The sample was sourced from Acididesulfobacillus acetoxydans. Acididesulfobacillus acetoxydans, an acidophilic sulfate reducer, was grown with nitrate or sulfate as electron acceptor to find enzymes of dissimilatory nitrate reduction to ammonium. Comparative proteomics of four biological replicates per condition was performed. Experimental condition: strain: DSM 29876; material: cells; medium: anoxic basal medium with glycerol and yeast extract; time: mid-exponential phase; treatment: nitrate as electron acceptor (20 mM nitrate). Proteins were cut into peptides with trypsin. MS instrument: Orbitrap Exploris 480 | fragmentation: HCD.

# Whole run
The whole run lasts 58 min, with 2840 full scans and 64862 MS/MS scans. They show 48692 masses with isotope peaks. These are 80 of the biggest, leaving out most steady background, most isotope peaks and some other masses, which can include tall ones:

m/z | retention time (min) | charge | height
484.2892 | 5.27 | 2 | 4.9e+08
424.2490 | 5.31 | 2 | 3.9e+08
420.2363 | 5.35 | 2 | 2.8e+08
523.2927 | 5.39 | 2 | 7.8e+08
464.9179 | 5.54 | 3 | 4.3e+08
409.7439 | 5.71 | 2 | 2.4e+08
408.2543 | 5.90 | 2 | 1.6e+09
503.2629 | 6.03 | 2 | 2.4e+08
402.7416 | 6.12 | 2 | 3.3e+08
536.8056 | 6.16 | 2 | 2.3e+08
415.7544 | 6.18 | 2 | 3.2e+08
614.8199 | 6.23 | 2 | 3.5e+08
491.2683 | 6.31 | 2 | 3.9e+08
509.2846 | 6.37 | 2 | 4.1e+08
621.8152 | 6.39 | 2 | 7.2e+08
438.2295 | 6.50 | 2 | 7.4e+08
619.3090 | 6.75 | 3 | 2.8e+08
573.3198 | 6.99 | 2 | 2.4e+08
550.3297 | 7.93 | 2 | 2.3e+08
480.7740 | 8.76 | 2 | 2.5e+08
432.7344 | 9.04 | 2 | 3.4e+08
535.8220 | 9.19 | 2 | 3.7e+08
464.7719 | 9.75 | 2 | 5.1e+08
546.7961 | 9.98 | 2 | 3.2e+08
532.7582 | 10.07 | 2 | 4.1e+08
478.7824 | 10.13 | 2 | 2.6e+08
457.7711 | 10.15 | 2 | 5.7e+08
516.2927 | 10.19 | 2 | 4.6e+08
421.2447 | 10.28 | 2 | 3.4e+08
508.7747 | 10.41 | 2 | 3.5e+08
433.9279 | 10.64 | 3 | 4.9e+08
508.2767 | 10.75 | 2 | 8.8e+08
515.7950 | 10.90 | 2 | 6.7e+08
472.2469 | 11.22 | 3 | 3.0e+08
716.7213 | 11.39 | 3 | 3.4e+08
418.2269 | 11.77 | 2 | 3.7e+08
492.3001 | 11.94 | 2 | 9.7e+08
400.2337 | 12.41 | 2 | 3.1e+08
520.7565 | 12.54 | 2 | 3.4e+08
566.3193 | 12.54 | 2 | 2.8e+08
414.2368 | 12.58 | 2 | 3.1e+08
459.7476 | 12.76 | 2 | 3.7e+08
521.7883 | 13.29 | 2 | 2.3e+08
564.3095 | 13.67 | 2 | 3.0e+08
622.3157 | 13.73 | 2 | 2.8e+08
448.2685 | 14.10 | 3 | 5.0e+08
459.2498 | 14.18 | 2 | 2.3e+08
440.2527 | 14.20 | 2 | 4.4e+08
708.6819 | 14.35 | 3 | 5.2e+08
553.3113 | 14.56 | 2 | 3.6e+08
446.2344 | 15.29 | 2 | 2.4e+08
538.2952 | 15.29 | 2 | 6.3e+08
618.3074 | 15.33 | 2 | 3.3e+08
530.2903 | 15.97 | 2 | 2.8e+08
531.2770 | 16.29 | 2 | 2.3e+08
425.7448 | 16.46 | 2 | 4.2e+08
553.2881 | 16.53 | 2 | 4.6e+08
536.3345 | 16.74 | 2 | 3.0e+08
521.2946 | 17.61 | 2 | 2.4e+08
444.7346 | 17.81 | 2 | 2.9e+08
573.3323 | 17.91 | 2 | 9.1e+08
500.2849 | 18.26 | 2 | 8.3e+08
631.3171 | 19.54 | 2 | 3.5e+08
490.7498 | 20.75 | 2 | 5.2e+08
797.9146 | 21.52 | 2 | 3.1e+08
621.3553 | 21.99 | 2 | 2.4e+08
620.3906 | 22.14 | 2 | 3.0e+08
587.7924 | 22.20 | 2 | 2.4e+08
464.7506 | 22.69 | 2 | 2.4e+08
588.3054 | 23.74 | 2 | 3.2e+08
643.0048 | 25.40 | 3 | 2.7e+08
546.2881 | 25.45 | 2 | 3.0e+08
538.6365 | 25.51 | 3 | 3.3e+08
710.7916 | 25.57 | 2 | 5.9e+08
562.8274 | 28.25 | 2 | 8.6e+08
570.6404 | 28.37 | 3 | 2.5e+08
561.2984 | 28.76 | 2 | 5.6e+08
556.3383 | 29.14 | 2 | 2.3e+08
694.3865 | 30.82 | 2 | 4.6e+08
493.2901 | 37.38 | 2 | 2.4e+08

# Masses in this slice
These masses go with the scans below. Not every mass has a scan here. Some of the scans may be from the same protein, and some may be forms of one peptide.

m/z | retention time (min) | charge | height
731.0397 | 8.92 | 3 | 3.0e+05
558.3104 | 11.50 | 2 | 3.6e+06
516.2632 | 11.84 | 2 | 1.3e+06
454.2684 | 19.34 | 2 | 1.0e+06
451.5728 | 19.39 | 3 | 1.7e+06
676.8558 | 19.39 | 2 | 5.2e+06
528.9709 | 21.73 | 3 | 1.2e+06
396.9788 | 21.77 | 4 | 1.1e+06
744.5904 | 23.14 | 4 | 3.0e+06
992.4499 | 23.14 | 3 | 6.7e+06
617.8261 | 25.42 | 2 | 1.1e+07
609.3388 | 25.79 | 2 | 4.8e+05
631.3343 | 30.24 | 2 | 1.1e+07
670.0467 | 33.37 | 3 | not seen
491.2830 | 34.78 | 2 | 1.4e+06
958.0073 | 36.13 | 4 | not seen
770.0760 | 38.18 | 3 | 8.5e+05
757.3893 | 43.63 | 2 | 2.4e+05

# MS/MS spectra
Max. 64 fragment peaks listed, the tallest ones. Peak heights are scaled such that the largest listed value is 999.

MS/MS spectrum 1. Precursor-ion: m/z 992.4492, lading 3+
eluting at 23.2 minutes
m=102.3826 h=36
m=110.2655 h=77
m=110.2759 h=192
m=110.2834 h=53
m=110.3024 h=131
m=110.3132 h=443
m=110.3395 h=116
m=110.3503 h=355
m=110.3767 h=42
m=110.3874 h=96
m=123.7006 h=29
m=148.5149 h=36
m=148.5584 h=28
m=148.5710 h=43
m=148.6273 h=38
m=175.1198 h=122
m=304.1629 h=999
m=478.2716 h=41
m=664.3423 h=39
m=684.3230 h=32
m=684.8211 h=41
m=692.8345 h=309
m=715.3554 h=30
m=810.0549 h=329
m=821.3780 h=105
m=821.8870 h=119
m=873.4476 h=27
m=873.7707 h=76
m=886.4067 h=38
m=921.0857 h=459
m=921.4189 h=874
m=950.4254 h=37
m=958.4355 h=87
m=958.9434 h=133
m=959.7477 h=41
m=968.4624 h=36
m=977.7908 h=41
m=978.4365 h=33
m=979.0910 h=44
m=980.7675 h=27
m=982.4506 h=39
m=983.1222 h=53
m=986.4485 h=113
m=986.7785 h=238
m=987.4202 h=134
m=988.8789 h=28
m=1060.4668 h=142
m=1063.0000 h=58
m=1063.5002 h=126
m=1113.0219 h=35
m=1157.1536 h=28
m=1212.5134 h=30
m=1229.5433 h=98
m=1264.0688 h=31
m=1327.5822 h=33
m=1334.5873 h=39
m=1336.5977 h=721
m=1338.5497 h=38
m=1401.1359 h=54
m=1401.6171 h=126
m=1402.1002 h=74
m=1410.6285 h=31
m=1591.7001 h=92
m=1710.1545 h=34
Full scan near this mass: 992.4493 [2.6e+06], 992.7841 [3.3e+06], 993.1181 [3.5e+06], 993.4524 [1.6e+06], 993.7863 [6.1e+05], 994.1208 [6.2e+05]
Proposed sequence: VDMSDWVSREEAGEPARPAAGSGSGGDER, 0.60
Protein: Methionine--tRNA ligase (metG, A0A8S0WVU4), if the peptide is right
What each peak is: y1+ 175.1198; y2+ 304.1629; y15-NH3++ 684.3230; y15-NH3++ iso1 684.8211; y15++ 692.8345; y18++ 821.3780; y18++ iso1 821.8870; y27+++ 921.0857; y27+++ iso1 921.4189; y20++ 950.4254; b17++ 958.4355; b17++ iso1 958.9434; parent-H2O+++ 986.4485; parent-NH3+++ 986.7785; y12+ 1060.4668; y22-H2O++ 1063.0000; y22-H2O++ iso1 1063.5002; y23-NH3++ 1113.0219; b27-H2O++ 1327.5822; b11+ 1334.5873; b27++ 1336.5977; b14+ 1591.7001

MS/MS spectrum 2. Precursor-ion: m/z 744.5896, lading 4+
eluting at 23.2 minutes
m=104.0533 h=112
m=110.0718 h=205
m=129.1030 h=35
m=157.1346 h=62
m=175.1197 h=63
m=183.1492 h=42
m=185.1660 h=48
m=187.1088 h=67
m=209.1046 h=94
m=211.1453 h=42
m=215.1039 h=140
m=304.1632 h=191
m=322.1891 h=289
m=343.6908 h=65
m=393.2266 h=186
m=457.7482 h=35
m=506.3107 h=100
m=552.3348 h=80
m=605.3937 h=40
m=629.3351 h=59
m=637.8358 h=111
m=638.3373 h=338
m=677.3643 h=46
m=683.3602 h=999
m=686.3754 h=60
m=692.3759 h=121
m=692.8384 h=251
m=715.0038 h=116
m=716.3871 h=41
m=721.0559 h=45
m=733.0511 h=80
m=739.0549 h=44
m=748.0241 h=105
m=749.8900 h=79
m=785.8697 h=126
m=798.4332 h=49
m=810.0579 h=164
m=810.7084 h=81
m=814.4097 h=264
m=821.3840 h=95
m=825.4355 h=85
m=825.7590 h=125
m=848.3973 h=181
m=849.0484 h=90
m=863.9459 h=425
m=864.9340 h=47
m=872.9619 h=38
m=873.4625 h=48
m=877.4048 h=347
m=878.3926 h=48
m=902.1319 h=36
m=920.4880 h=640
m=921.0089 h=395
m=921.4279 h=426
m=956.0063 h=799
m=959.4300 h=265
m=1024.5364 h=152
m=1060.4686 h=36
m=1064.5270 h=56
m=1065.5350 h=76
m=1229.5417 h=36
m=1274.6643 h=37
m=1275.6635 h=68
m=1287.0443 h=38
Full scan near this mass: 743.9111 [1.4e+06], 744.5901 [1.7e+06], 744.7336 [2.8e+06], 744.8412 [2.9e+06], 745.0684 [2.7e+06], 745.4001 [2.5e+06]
Proposed sequence: VDMSDWVSREEAGEPARPAAGSGSGGDER, 0.90
Protein: Methionine--tRNA ligase (metG, A0A8S0WVU4)
What each peak is: imm(M) 104.0533; y1+ 175.1197; a2+ 187.1088; b2+ 215.1039; y2+ 304.1632; y15++ 692.8384; y22+++ 715.0038; y23+++ 748.0241; y17++ 785.8697; y24+++ 810.0579; y18++ 821.3840; y25+++ 848.3973; y26+++ 877.4048; y28+++ 959.4300; y12+ 1060.4686
Further peaks fit a co-eluting peptide: AIHALVEDQVLEVEPGRNSR, charge 3, m/z 744.73; its peaks: b3+ 322.1891; b4+ 393.2266; b5+ 506.3107; y6+ 686.3754

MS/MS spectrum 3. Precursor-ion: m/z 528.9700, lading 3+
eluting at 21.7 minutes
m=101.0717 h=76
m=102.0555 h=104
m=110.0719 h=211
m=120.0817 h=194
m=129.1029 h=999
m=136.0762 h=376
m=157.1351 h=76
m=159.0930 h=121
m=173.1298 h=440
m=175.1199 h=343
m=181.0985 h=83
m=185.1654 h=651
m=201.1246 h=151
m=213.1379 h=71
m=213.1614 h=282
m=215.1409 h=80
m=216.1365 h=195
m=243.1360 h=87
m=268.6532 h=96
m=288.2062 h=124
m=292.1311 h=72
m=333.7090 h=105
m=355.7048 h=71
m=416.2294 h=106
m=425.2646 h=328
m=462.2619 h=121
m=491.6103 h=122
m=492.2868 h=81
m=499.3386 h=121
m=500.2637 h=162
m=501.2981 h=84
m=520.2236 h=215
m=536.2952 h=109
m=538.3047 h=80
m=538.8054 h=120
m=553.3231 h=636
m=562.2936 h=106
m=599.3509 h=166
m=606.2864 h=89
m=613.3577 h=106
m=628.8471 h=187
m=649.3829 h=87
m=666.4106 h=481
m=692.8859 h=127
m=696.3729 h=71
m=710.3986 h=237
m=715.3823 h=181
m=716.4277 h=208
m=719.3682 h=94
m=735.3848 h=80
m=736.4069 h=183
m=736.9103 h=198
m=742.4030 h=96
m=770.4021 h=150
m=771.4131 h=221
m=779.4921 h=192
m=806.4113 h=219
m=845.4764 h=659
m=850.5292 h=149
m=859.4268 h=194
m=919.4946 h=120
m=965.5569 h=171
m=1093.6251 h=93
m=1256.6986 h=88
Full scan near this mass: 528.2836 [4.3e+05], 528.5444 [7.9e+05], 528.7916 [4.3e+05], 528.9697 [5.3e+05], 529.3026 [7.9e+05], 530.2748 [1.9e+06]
Proposed sequence: LSKYQDALLQHIR, 0.99
Protein: Methionine--tRNA ligase (metG, A0A8S0WVU4)
What each peak is: imm(Q) 101.0717; imm(H) 110.0719; imm(Y) 136.0762; a2+ 173.1298; y1+ 175.1199; b2+ 201.1246; y3++ 213.1379; SK internal 216.1365; y4-NH3++ 268.6532; y2+ 288.2062; YQ internal 292.1311; y5++ 333.7090; y3+ 425.2646; y11+++ 462.2619; b4+ 492.2868; y4-NH3+ 536.2952; y9-H2O++ 538.3047; y9-NH3++ 538.8054; y4+ 553.3231; y10++ 628.8471; y5-NH3+ 649.3829; y5+ 666.4106; y11++ 692.8859; y12++ 736.4069; y12++ iso1 736.9103; y6+ 779.4921; b7+ 806.4113; y7+ 850.5292; b8+ 919.4946; y8+ 965.5569; y9+ 1093.6251; y10+ 1256.6986

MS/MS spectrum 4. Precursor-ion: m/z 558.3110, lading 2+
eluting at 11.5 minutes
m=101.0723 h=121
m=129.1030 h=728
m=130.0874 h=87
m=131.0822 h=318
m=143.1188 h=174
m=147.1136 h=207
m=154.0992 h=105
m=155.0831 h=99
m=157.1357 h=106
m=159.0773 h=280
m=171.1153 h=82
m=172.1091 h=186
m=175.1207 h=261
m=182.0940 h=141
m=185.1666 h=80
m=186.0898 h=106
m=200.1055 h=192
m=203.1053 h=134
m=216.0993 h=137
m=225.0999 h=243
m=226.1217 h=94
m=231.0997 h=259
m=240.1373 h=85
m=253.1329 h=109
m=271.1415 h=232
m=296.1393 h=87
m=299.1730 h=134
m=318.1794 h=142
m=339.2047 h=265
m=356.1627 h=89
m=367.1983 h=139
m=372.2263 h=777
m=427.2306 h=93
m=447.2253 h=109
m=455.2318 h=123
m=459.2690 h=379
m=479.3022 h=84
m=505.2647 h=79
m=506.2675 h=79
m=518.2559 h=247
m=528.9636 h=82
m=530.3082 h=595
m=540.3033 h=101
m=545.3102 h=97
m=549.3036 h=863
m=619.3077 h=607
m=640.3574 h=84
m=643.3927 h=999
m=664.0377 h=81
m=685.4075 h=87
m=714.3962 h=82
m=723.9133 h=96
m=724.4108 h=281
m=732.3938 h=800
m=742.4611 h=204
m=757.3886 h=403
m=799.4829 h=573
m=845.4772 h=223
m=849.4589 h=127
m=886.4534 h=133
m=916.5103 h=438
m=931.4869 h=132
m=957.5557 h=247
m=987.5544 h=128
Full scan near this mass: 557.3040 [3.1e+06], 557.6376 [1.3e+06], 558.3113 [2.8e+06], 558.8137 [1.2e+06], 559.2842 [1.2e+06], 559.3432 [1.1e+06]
Proposed sequence: QAAILTAEGNK, 0.99
Protein: Protein QmcA (DEACI_0922, A0A8S0X3P3)
What each peak is: a1+ 101.0723; y1-H2O+ 129.1030; y1-NH3+ 130.0874; y1+ 147.1136; a2+ 172.1091; b2-H2O+ 182.0940; b2+ 200.1055; b3-H2O+ 253.1329; b3+ 271.1415; y3+ 318.1794; b4-NH3+ 367.1983; y4+ 447.2253; b5-H2O+ 479.3022; y5+ 518.2559; parent-H2O++ 549.3036; y6+ 619.3077; y7+ 732.3938; y8+ 845.4772; y9+ 916.5103; y10+ 987.5544

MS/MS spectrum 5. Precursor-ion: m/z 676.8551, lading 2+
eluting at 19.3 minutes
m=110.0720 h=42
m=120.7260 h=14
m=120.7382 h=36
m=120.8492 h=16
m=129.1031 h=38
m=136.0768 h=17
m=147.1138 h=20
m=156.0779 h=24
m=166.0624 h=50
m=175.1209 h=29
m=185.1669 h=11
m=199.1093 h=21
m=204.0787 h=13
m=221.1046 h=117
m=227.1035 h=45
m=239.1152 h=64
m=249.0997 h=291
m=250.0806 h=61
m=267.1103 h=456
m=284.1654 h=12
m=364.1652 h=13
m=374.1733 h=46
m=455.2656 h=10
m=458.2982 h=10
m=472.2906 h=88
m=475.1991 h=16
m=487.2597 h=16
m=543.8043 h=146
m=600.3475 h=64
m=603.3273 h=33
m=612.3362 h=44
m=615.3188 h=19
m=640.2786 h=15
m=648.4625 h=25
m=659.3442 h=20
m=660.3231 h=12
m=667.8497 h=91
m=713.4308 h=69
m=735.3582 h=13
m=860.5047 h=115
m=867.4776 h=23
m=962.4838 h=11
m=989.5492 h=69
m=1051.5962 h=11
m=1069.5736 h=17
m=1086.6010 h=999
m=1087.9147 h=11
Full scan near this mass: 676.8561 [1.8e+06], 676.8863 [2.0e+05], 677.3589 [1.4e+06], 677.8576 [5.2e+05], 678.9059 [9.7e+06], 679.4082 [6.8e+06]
Proposed sequence: EHPEFIQPLSR, 0.99
Protein: Methionine--tRNA ligase (metG, A0A8S0WVU4)
What each peak is: imm(H) 110.0720; y1+ 175.1209; PE-CO internal 199.1093; PE internal 227.1035; a2+ 239.1152; b2-H2O+ 249.0997; b2+ 267.1103; b3+ 364.1652; PEF internal 374.1733; y4-NH3+ 455.2656; y4+ 472.2906; b4-H2O+ 475.1991; PEFI internal 487.2597; y9++ 543.8043; y5+ 600.3475; y10-H2O++ 603.3273; y10++ 612.3362; PEFIQ internal 615.3188; b5+ 640.2786; parent-H2O++ 667.8497; y6+ 713.4308; b6-H2O+ 735.3582; y7+ 860.5047; y8+ 989.5492; y9-NH3+ 1069.5736; y9+ 1086.6010

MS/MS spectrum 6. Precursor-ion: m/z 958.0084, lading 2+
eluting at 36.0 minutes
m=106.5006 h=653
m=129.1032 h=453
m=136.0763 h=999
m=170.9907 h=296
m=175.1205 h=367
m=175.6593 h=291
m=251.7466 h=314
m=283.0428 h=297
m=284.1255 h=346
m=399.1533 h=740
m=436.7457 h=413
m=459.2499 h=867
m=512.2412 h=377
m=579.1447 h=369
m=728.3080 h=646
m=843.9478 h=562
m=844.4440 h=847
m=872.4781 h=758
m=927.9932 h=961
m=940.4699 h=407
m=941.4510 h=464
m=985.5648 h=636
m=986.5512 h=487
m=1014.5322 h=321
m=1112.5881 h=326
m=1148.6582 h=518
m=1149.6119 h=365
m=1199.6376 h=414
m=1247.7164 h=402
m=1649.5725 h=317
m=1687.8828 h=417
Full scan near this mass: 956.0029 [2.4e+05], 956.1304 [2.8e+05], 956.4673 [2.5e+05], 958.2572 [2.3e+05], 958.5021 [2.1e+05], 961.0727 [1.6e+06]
Proposed sequence: none found

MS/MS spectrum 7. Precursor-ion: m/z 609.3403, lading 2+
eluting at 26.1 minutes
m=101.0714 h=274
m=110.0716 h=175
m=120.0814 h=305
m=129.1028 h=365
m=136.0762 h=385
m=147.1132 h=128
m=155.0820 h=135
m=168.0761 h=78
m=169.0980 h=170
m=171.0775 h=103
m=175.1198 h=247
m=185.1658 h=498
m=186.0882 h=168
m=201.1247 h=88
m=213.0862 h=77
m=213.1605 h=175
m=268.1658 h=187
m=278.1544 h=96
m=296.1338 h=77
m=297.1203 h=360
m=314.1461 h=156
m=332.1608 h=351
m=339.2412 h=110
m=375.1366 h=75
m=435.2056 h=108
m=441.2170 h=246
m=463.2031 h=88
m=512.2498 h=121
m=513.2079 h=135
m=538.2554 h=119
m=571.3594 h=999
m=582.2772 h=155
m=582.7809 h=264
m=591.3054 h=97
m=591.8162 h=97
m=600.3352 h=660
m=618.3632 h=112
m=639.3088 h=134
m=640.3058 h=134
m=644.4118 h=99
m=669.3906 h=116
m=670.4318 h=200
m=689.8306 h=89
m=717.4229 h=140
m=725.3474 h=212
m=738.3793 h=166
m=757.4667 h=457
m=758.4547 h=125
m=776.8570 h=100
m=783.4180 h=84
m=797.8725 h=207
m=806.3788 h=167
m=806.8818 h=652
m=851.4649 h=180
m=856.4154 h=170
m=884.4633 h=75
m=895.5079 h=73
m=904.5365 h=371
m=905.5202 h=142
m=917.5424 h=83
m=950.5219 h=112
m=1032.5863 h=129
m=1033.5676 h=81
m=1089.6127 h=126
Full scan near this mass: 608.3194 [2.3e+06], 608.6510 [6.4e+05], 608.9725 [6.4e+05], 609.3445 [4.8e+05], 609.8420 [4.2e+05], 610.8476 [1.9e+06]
Proposed sequence: QGQFSVPVLSR, 0.99
Protein: Glycoside hydrolase superfamily (DEACI_2952, A0A8S0W464)
What each peak is: a1+ 101.0714; imm(F) 120.0814; b2-H2O+ 168.0761; y1+ 175.1198; b2+ 186.0882; b3-H2O+ 296.1338; b3-NH3+ 297.1203; b3+ 314.1461; y5+ 571.3594; parent-H2O++ 600.3352; y6+ 670.4318; y7+ 757.4667; y8+ 904.5365; y9+ 1032.5863; y10+ 1089.6127

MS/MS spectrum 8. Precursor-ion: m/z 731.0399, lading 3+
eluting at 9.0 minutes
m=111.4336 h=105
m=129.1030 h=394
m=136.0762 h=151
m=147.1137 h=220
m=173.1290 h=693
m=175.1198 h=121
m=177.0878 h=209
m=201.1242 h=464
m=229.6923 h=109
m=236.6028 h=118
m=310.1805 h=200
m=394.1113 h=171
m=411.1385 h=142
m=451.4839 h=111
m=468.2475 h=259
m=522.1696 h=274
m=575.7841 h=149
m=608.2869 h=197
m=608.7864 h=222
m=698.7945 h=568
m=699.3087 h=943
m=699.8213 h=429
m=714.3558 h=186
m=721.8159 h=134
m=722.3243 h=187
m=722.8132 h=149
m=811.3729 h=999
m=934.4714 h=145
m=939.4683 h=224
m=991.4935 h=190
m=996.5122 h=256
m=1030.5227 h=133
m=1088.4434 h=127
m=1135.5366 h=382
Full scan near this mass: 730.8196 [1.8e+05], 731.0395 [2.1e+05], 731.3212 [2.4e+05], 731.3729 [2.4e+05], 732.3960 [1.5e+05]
Proposed sequence: TVTVKEQQAAGSGQVRESGTSA, 0.60
Protein: YeeE/YedE family protein (DEACI_1010, A0A8S0XVK9), if the peptide is right
What each peak is: a2+ 173.1290; y2+ 177.0878; b2+ 201.1242; y9+ 934.4714; y10+ 991.4935; y12+ 1135.5366

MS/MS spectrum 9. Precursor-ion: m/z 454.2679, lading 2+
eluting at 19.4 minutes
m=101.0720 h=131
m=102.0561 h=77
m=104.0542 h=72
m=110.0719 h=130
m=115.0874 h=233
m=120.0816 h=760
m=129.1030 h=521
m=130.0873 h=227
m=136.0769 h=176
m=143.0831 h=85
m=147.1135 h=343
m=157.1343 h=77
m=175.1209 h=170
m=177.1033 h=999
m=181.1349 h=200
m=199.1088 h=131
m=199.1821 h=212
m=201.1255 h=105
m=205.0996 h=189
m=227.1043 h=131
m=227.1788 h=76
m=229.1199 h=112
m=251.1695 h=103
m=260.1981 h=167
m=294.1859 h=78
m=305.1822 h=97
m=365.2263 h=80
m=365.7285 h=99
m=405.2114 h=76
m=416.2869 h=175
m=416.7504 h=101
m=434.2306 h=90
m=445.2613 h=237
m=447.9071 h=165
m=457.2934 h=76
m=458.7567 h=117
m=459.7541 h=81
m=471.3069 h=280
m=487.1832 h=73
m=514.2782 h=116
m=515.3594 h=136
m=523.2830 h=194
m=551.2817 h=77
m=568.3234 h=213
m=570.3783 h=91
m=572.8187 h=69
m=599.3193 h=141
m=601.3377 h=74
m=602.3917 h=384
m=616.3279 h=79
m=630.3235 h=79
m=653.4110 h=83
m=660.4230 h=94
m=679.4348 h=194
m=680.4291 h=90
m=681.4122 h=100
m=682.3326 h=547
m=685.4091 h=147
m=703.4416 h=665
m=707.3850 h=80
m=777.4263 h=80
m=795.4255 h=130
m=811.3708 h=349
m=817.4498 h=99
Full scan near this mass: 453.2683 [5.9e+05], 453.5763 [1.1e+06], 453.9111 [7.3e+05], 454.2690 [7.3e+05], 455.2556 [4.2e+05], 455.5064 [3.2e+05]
Proposed sequence: GFTSVGVIK, 0.99
Protein: Glutamine amidotransferase class-I (DEACI_1369, A0A8S0WXM1)
What each peak is: imm(F) 120.0816; y1-H2O+ 129.1030; y1-NH3+ 130.0873; y1+ 147.1135; a2+ 177.1033; b2+ 205.0996; y2+ 260.1981; y4+ 416.2869; y8-H2O++ 416.7504; parent-H2O++ 445.2613; y5+ 515.3594; y6+ 602.3917; b7-H2O+ 630.3235; y7+ 703.4416

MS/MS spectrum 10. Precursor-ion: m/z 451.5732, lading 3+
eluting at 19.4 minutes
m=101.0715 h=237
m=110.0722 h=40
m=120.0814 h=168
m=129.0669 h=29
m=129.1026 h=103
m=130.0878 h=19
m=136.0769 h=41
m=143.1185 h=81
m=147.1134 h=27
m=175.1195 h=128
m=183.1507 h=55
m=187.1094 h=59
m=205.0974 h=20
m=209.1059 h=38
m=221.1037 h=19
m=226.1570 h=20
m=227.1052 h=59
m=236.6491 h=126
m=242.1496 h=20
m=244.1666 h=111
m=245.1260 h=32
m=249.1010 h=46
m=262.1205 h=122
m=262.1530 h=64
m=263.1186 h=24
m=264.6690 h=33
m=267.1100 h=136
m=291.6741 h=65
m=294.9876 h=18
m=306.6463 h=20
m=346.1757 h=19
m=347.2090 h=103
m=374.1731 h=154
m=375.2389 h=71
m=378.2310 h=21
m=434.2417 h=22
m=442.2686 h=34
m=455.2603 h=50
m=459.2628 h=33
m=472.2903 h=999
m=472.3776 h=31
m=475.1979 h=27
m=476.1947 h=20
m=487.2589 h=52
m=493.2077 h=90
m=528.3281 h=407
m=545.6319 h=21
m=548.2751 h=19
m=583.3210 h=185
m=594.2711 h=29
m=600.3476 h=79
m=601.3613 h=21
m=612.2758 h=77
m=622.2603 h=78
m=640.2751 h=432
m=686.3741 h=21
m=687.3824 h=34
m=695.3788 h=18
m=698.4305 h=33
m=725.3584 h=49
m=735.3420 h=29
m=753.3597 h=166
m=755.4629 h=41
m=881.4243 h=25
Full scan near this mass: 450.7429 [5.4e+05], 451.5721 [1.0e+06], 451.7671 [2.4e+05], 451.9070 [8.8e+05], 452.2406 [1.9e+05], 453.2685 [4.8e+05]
The same neutral mass as scan 5, in a different charge state and at about the same time. Recurring here: that scan's b2+, b5+, y1+, y4+ and y5+.
Proposed sequence: EHPEFIQPLSR, 0.99
Protein: Methionine--tRNA ligase (metG, A0A8S0WVU4)
What each peak is: imm(Q) 101.0715; imm(H) 110.0722; imm(F) 120.0814; y1+ 175.1195; PE internal 227.1052; y4++ 236.6491; IQ internal 242.1496; y2-NH3+ 245.1260; b2-H2O+ 249.1010; y2+ 262.1530; b2+ 267.1100; y5-H2O++ 291.6741; PEF internal 374.1731; y3+ 375.2389; y4-NH3+ 455.2603; y4+ 472.2903; b4-H2O+ 475.1979; PEFI internal 487.2589; b4+ 493.2077; y5-NH3+ 583.3210; y5+ 600.3476; b5-H2O+ 622.2603; b5+ 640.2751; b6-H2O+ 735.3420; b6+ 753.3597; b7+ 881.4243

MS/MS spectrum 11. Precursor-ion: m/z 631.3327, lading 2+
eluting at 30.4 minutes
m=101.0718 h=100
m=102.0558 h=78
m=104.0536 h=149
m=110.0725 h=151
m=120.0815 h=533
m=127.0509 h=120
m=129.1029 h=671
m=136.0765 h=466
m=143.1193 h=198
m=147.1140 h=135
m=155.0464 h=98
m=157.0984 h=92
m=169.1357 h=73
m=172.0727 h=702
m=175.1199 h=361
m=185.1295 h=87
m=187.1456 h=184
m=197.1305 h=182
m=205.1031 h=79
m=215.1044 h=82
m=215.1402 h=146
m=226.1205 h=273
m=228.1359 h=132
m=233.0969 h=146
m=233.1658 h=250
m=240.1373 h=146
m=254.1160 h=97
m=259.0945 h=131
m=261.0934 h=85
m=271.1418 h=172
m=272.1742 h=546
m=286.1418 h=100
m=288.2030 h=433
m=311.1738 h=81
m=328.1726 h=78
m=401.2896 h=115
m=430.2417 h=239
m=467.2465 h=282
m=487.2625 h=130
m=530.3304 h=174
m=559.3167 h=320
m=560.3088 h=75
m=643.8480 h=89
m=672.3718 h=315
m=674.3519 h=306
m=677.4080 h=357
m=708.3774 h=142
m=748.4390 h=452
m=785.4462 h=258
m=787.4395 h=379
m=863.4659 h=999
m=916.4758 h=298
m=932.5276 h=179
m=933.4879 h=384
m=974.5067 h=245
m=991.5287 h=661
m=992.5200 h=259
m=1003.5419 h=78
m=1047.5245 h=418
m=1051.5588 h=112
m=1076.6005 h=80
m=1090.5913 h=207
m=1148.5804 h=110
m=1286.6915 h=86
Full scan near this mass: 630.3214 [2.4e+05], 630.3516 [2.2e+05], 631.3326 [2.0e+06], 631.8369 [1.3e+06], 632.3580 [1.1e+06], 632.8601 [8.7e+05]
Proposed sequence: GNVQDAFELIR, 0.99
Protein: Methionine--tRNA ligase (metG, A0A8S0WVU4)
What each peak is: imm(Q) 101.0718; imm(E) 102.0558; imm(F) 120.0815; b2-NH3+ 155.0464; b2+ 172.0727; y1+ 175.1199; b3-NH3+ 254.1160; b3+ 271.1418; y2+ 288.2030; y3+ 401.2896; y8-H2O++ 487.2625; y4+ 530.3304; y5+ 677.4080; y6+ 748.4390; y7+ 863.4659; y8-NH3+ 974.5067; y8+ 991.5287; y9+ 1090.5913

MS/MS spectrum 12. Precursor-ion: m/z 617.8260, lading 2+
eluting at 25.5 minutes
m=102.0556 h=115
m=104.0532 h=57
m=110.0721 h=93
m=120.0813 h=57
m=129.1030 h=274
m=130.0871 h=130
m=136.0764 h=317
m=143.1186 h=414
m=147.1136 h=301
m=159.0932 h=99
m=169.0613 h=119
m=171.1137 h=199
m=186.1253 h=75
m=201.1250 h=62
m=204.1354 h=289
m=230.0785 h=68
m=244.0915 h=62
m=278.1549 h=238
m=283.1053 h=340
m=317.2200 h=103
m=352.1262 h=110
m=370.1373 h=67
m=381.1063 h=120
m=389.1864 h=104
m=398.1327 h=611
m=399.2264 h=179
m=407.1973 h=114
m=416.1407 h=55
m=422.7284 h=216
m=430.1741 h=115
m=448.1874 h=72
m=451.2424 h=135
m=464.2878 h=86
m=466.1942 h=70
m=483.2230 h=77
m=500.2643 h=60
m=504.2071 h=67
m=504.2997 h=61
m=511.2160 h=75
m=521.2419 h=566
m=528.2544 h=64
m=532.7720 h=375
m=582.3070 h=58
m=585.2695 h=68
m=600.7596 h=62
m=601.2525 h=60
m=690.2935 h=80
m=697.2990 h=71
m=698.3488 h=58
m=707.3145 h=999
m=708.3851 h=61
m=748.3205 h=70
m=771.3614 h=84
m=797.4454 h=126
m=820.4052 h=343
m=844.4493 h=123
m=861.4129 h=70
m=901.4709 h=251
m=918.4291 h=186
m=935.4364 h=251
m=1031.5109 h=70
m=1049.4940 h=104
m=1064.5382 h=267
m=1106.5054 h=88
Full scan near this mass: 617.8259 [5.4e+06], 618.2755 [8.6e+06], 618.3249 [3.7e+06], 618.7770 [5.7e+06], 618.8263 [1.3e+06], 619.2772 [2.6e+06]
Proposed sequence: AVYGHGWFLGK, 0.99
Protein: Methionine--tRNA ligase (metG, A0A8S0WVU4)
What each peak is: imm(H) 110.0721; imm(F) 120.0813; y1-H2O+ 129.1030; y1-NH3+ 130.0871; imm(Y) 136.0764; a2+ 143.1186; y1+ 147.1136; imm(W) 159.0932; b2+ 171.1137; y2-H2O+ 186.1253; y2+ 204.1354; y3+ 317.2200; y7++ 422.7284; y8++ 451.2424; y4+ 464.2878; a5+ 500.2643; b5+ 528.2544; y9++ 532.7720; y10++ 582.3070; b7+ 771.3614; y7+ 844.4493; y8+ 901.4709; b8+ 918.4291; b9+ 1031.5109; y9+ 1064.5382
Further peaks fit a co-eluting peptide: EGNDLWNEMK, charge 2, m/z 618.28; its peaks: y2+ 278.1549; y3+ 407.1973; b4+ 416.1407; y4+ 521.2419; y6+ 820.4052; y7+ 935.4364; y9+ 1106.5054

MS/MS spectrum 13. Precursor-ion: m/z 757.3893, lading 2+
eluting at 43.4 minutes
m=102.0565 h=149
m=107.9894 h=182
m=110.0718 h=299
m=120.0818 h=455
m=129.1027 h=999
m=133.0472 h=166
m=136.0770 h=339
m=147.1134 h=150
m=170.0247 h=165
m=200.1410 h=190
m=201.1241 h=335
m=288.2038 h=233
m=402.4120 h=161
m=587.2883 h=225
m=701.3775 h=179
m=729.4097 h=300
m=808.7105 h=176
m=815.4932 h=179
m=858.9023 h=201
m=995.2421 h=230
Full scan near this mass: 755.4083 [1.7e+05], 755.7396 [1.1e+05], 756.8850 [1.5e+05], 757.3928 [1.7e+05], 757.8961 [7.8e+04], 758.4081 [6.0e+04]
Proposed sequence: no reliable match

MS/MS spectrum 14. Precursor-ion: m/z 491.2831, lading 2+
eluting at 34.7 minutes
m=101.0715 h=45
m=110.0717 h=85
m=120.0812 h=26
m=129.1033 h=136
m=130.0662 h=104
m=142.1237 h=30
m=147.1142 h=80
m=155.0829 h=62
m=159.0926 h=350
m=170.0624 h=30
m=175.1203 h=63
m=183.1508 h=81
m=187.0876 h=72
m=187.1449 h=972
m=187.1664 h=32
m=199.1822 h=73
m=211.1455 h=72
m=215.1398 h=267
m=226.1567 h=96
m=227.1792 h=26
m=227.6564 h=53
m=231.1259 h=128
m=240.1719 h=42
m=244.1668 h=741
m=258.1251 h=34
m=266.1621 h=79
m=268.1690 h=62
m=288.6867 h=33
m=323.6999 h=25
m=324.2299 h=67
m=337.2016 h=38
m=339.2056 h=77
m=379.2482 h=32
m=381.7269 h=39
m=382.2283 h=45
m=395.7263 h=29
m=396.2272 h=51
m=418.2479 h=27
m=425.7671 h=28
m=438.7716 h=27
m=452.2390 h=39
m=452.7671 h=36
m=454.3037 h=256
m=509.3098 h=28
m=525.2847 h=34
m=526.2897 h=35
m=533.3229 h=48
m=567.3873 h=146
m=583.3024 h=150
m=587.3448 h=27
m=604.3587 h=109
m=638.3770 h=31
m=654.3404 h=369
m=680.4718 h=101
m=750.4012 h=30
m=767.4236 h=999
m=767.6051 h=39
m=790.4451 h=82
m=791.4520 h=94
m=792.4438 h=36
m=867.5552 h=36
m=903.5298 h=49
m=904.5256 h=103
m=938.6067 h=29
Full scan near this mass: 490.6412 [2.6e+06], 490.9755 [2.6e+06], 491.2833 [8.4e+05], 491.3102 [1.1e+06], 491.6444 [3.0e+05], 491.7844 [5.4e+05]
Proposed sequence: TILANFFR, 0.90
Protein: Glutamine amidotransferase class-I (DEACI_1369, A0A8S0WXM1)
What each peak is: imm(F) 120.0812; y1+ 175.1203; a2+ 187.1449; b2+ 215.1398; y4+ 583.3024; y5+ 654.3404; y6-NH3+ 750.4012; y6+ 767.4236
Further peaks fit a co-eluting peptide: KHPGIAWLLPIPK, charge 3, m/z 490.64; its peaks: y1+ 147.1142; y2+ 244.1668; b2+ 266.1621; y4+ 454.3037; b5+ 533.3229; y5+ 567.3873; b6+ 604.3587; y6+ 680.4718; b7+ 790.4451; b8+ 903.5298

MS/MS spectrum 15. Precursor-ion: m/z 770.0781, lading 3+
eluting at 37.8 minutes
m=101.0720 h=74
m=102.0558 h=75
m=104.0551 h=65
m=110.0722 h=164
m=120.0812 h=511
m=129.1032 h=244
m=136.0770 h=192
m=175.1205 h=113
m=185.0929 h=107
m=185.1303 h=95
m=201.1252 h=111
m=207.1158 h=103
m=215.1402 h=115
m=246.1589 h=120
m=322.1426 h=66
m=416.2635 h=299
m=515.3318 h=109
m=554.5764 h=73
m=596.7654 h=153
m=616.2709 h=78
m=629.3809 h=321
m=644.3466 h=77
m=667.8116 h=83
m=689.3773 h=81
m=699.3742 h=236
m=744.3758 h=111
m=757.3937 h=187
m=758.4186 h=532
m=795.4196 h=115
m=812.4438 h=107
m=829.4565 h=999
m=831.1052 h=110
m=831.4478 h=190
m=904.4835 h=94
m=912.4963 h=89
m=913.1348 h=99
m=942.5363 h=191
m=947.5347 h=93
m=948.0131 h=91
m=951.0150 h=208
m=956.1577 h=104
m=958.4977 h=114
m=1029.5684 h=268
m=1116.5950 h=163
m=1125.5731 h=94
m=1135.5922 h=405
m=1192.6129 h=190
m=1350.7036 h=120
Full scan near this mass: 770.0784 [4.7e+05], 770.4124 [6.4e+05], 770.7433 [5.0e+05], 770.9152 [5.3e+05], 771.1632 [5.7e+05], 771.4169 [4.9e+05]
Proposed sequence: MKENQLTLSFSSLAENVGIAR, 0.99
Protein: Anti-sigma F factor (spoIIAB, A0A8S0Y3H9)
What each peak is: imm(Q) 101.0720; imm(E) 102.0558; imm(M) 104.0551; imm(F) 120.0812; y1+ 175.1205; LA internal 185.1303; LS internal 201.1252; LT internal 215.1402; y2+ 246.1589; SFS internal 322.1426; y4+ 416.2635; y5+ 515.3318; y6+ 629.3809; b6+ 744.3758; y7+ 758.4186; y8+ 829.4565; y9+ 942.5363; b8+ 958.4977; y10+ 1029.5684; y11+ 1116.5950; b10+ 1192.6129; y13+ 1350.7036

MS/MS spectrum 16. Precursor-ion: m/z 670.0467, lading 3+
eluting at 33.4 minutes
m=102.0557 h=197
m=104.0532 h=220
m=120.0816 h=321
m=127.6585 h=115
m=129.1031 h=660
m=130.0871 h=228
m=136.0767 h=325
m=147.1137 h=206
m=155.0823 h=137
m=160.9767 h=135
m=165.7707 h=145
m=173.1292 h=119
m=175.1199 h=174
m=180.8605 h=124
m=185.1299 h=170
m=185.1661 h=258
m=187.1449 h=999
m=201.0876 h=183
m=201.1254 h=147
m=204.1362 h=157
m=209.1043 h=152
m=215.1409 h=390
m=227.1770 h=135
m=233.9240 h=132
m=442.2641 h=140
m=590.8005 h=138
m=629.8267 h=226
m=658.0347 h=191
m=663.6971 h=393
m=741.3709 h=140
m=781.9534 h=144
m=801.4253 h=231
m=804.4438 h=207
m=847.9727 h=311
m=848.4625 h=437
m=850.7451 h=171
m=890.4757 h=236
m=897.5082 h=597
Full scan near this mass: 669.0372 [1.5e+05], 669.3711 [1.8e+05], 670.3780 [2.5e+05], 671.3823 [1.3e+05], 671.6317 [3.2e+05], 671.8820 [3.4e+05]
Proposed sequence: TIVSGIALYYRPEELVGK, 0.90
Protein: Methionine--tRNA ligase (metG, A0A8S0WVU4)
What each peak is: imm(E) 102.0557; y1-H2O+ 129.1031; y1-NH3+ 130.0871; imm(Y) 136.0767; y1+ 147.1137; a2+ 187.1449; y2+ 204.1362; b2+ 215.1409; y14++ 804.4438; y15++ 847.9727; y16++ 897.5082

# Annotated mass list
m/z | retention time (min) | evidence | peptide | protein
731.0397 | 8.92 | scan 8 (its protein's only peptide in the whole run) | TVTVKEQQAAGSGQVRESGTSA (uncertain) | YeeE/YedE family protein (A0A8S0XVK9), if the peptide is right (rests on one peptide)
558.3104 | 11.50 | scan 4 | QAAILTAEGNK | Protein QmcA (A0A8S0X3P3)
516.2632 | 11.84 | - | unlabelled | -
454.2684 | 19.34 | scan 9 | GFTSVGVIK | Glutamine amidotransferase class-I (A0A8S0WXM1)
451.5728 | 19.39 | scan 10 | EHPEFIQPLSR | metG
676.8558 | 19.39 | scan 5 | EHPEFIQPLSR | metG
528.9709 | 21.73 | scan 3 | LSKYQDALLQHIR | metG
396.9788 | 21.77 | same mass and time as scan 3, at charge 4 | LSKYQDALLQHIR | metG
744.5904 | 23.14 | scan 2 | VDMSDWVSREEAGEPARPAAGSGSGGDER | metG
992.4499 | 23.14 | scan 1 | VDMSDWVSREEAGEPARPAAGSGSGGDER (uncertain) | metG, if the peptide is right
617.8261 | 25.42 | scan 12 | AVYGHGWFLGK | metG
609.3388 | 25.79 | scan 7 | QGQFSVPVLSR | Glycoside hydrolase superfamily (A0A8S0W464)
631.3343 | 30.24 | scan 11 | GNVQDAFELIR | metG
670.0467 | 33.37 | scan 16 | TIVSGIALYYRPEELVGK | metG
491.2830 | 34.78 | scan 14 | TILANFFR | Glutamine amidotransferase class-I (A0A8S0WXM1)
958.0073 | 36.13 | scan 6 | unlabelled | -
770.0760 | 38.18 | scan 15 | MKENQLTLSFSSLAENVGIAR | spoIIAB
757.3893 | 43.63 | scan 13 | unlabelled | -

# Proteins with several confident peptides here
- Scans 2, 3, 5, 10, 11, 12 and 16: 6 peptides of Methionine--tRNA ligase (metG, A0A8S0WVU4). These scans cover residues 194-217, 312-322, 332-342, 538-566 and 645-662 of its 709 residues. Scan 1 may belong here too.
- Scans 9 and 14: 2 peptides of Glutamine amidotransferase class-I (DEACI_1369, A0A8S0WXM1). These scans cover residues 116-124 and 193-200 of its 203 residues.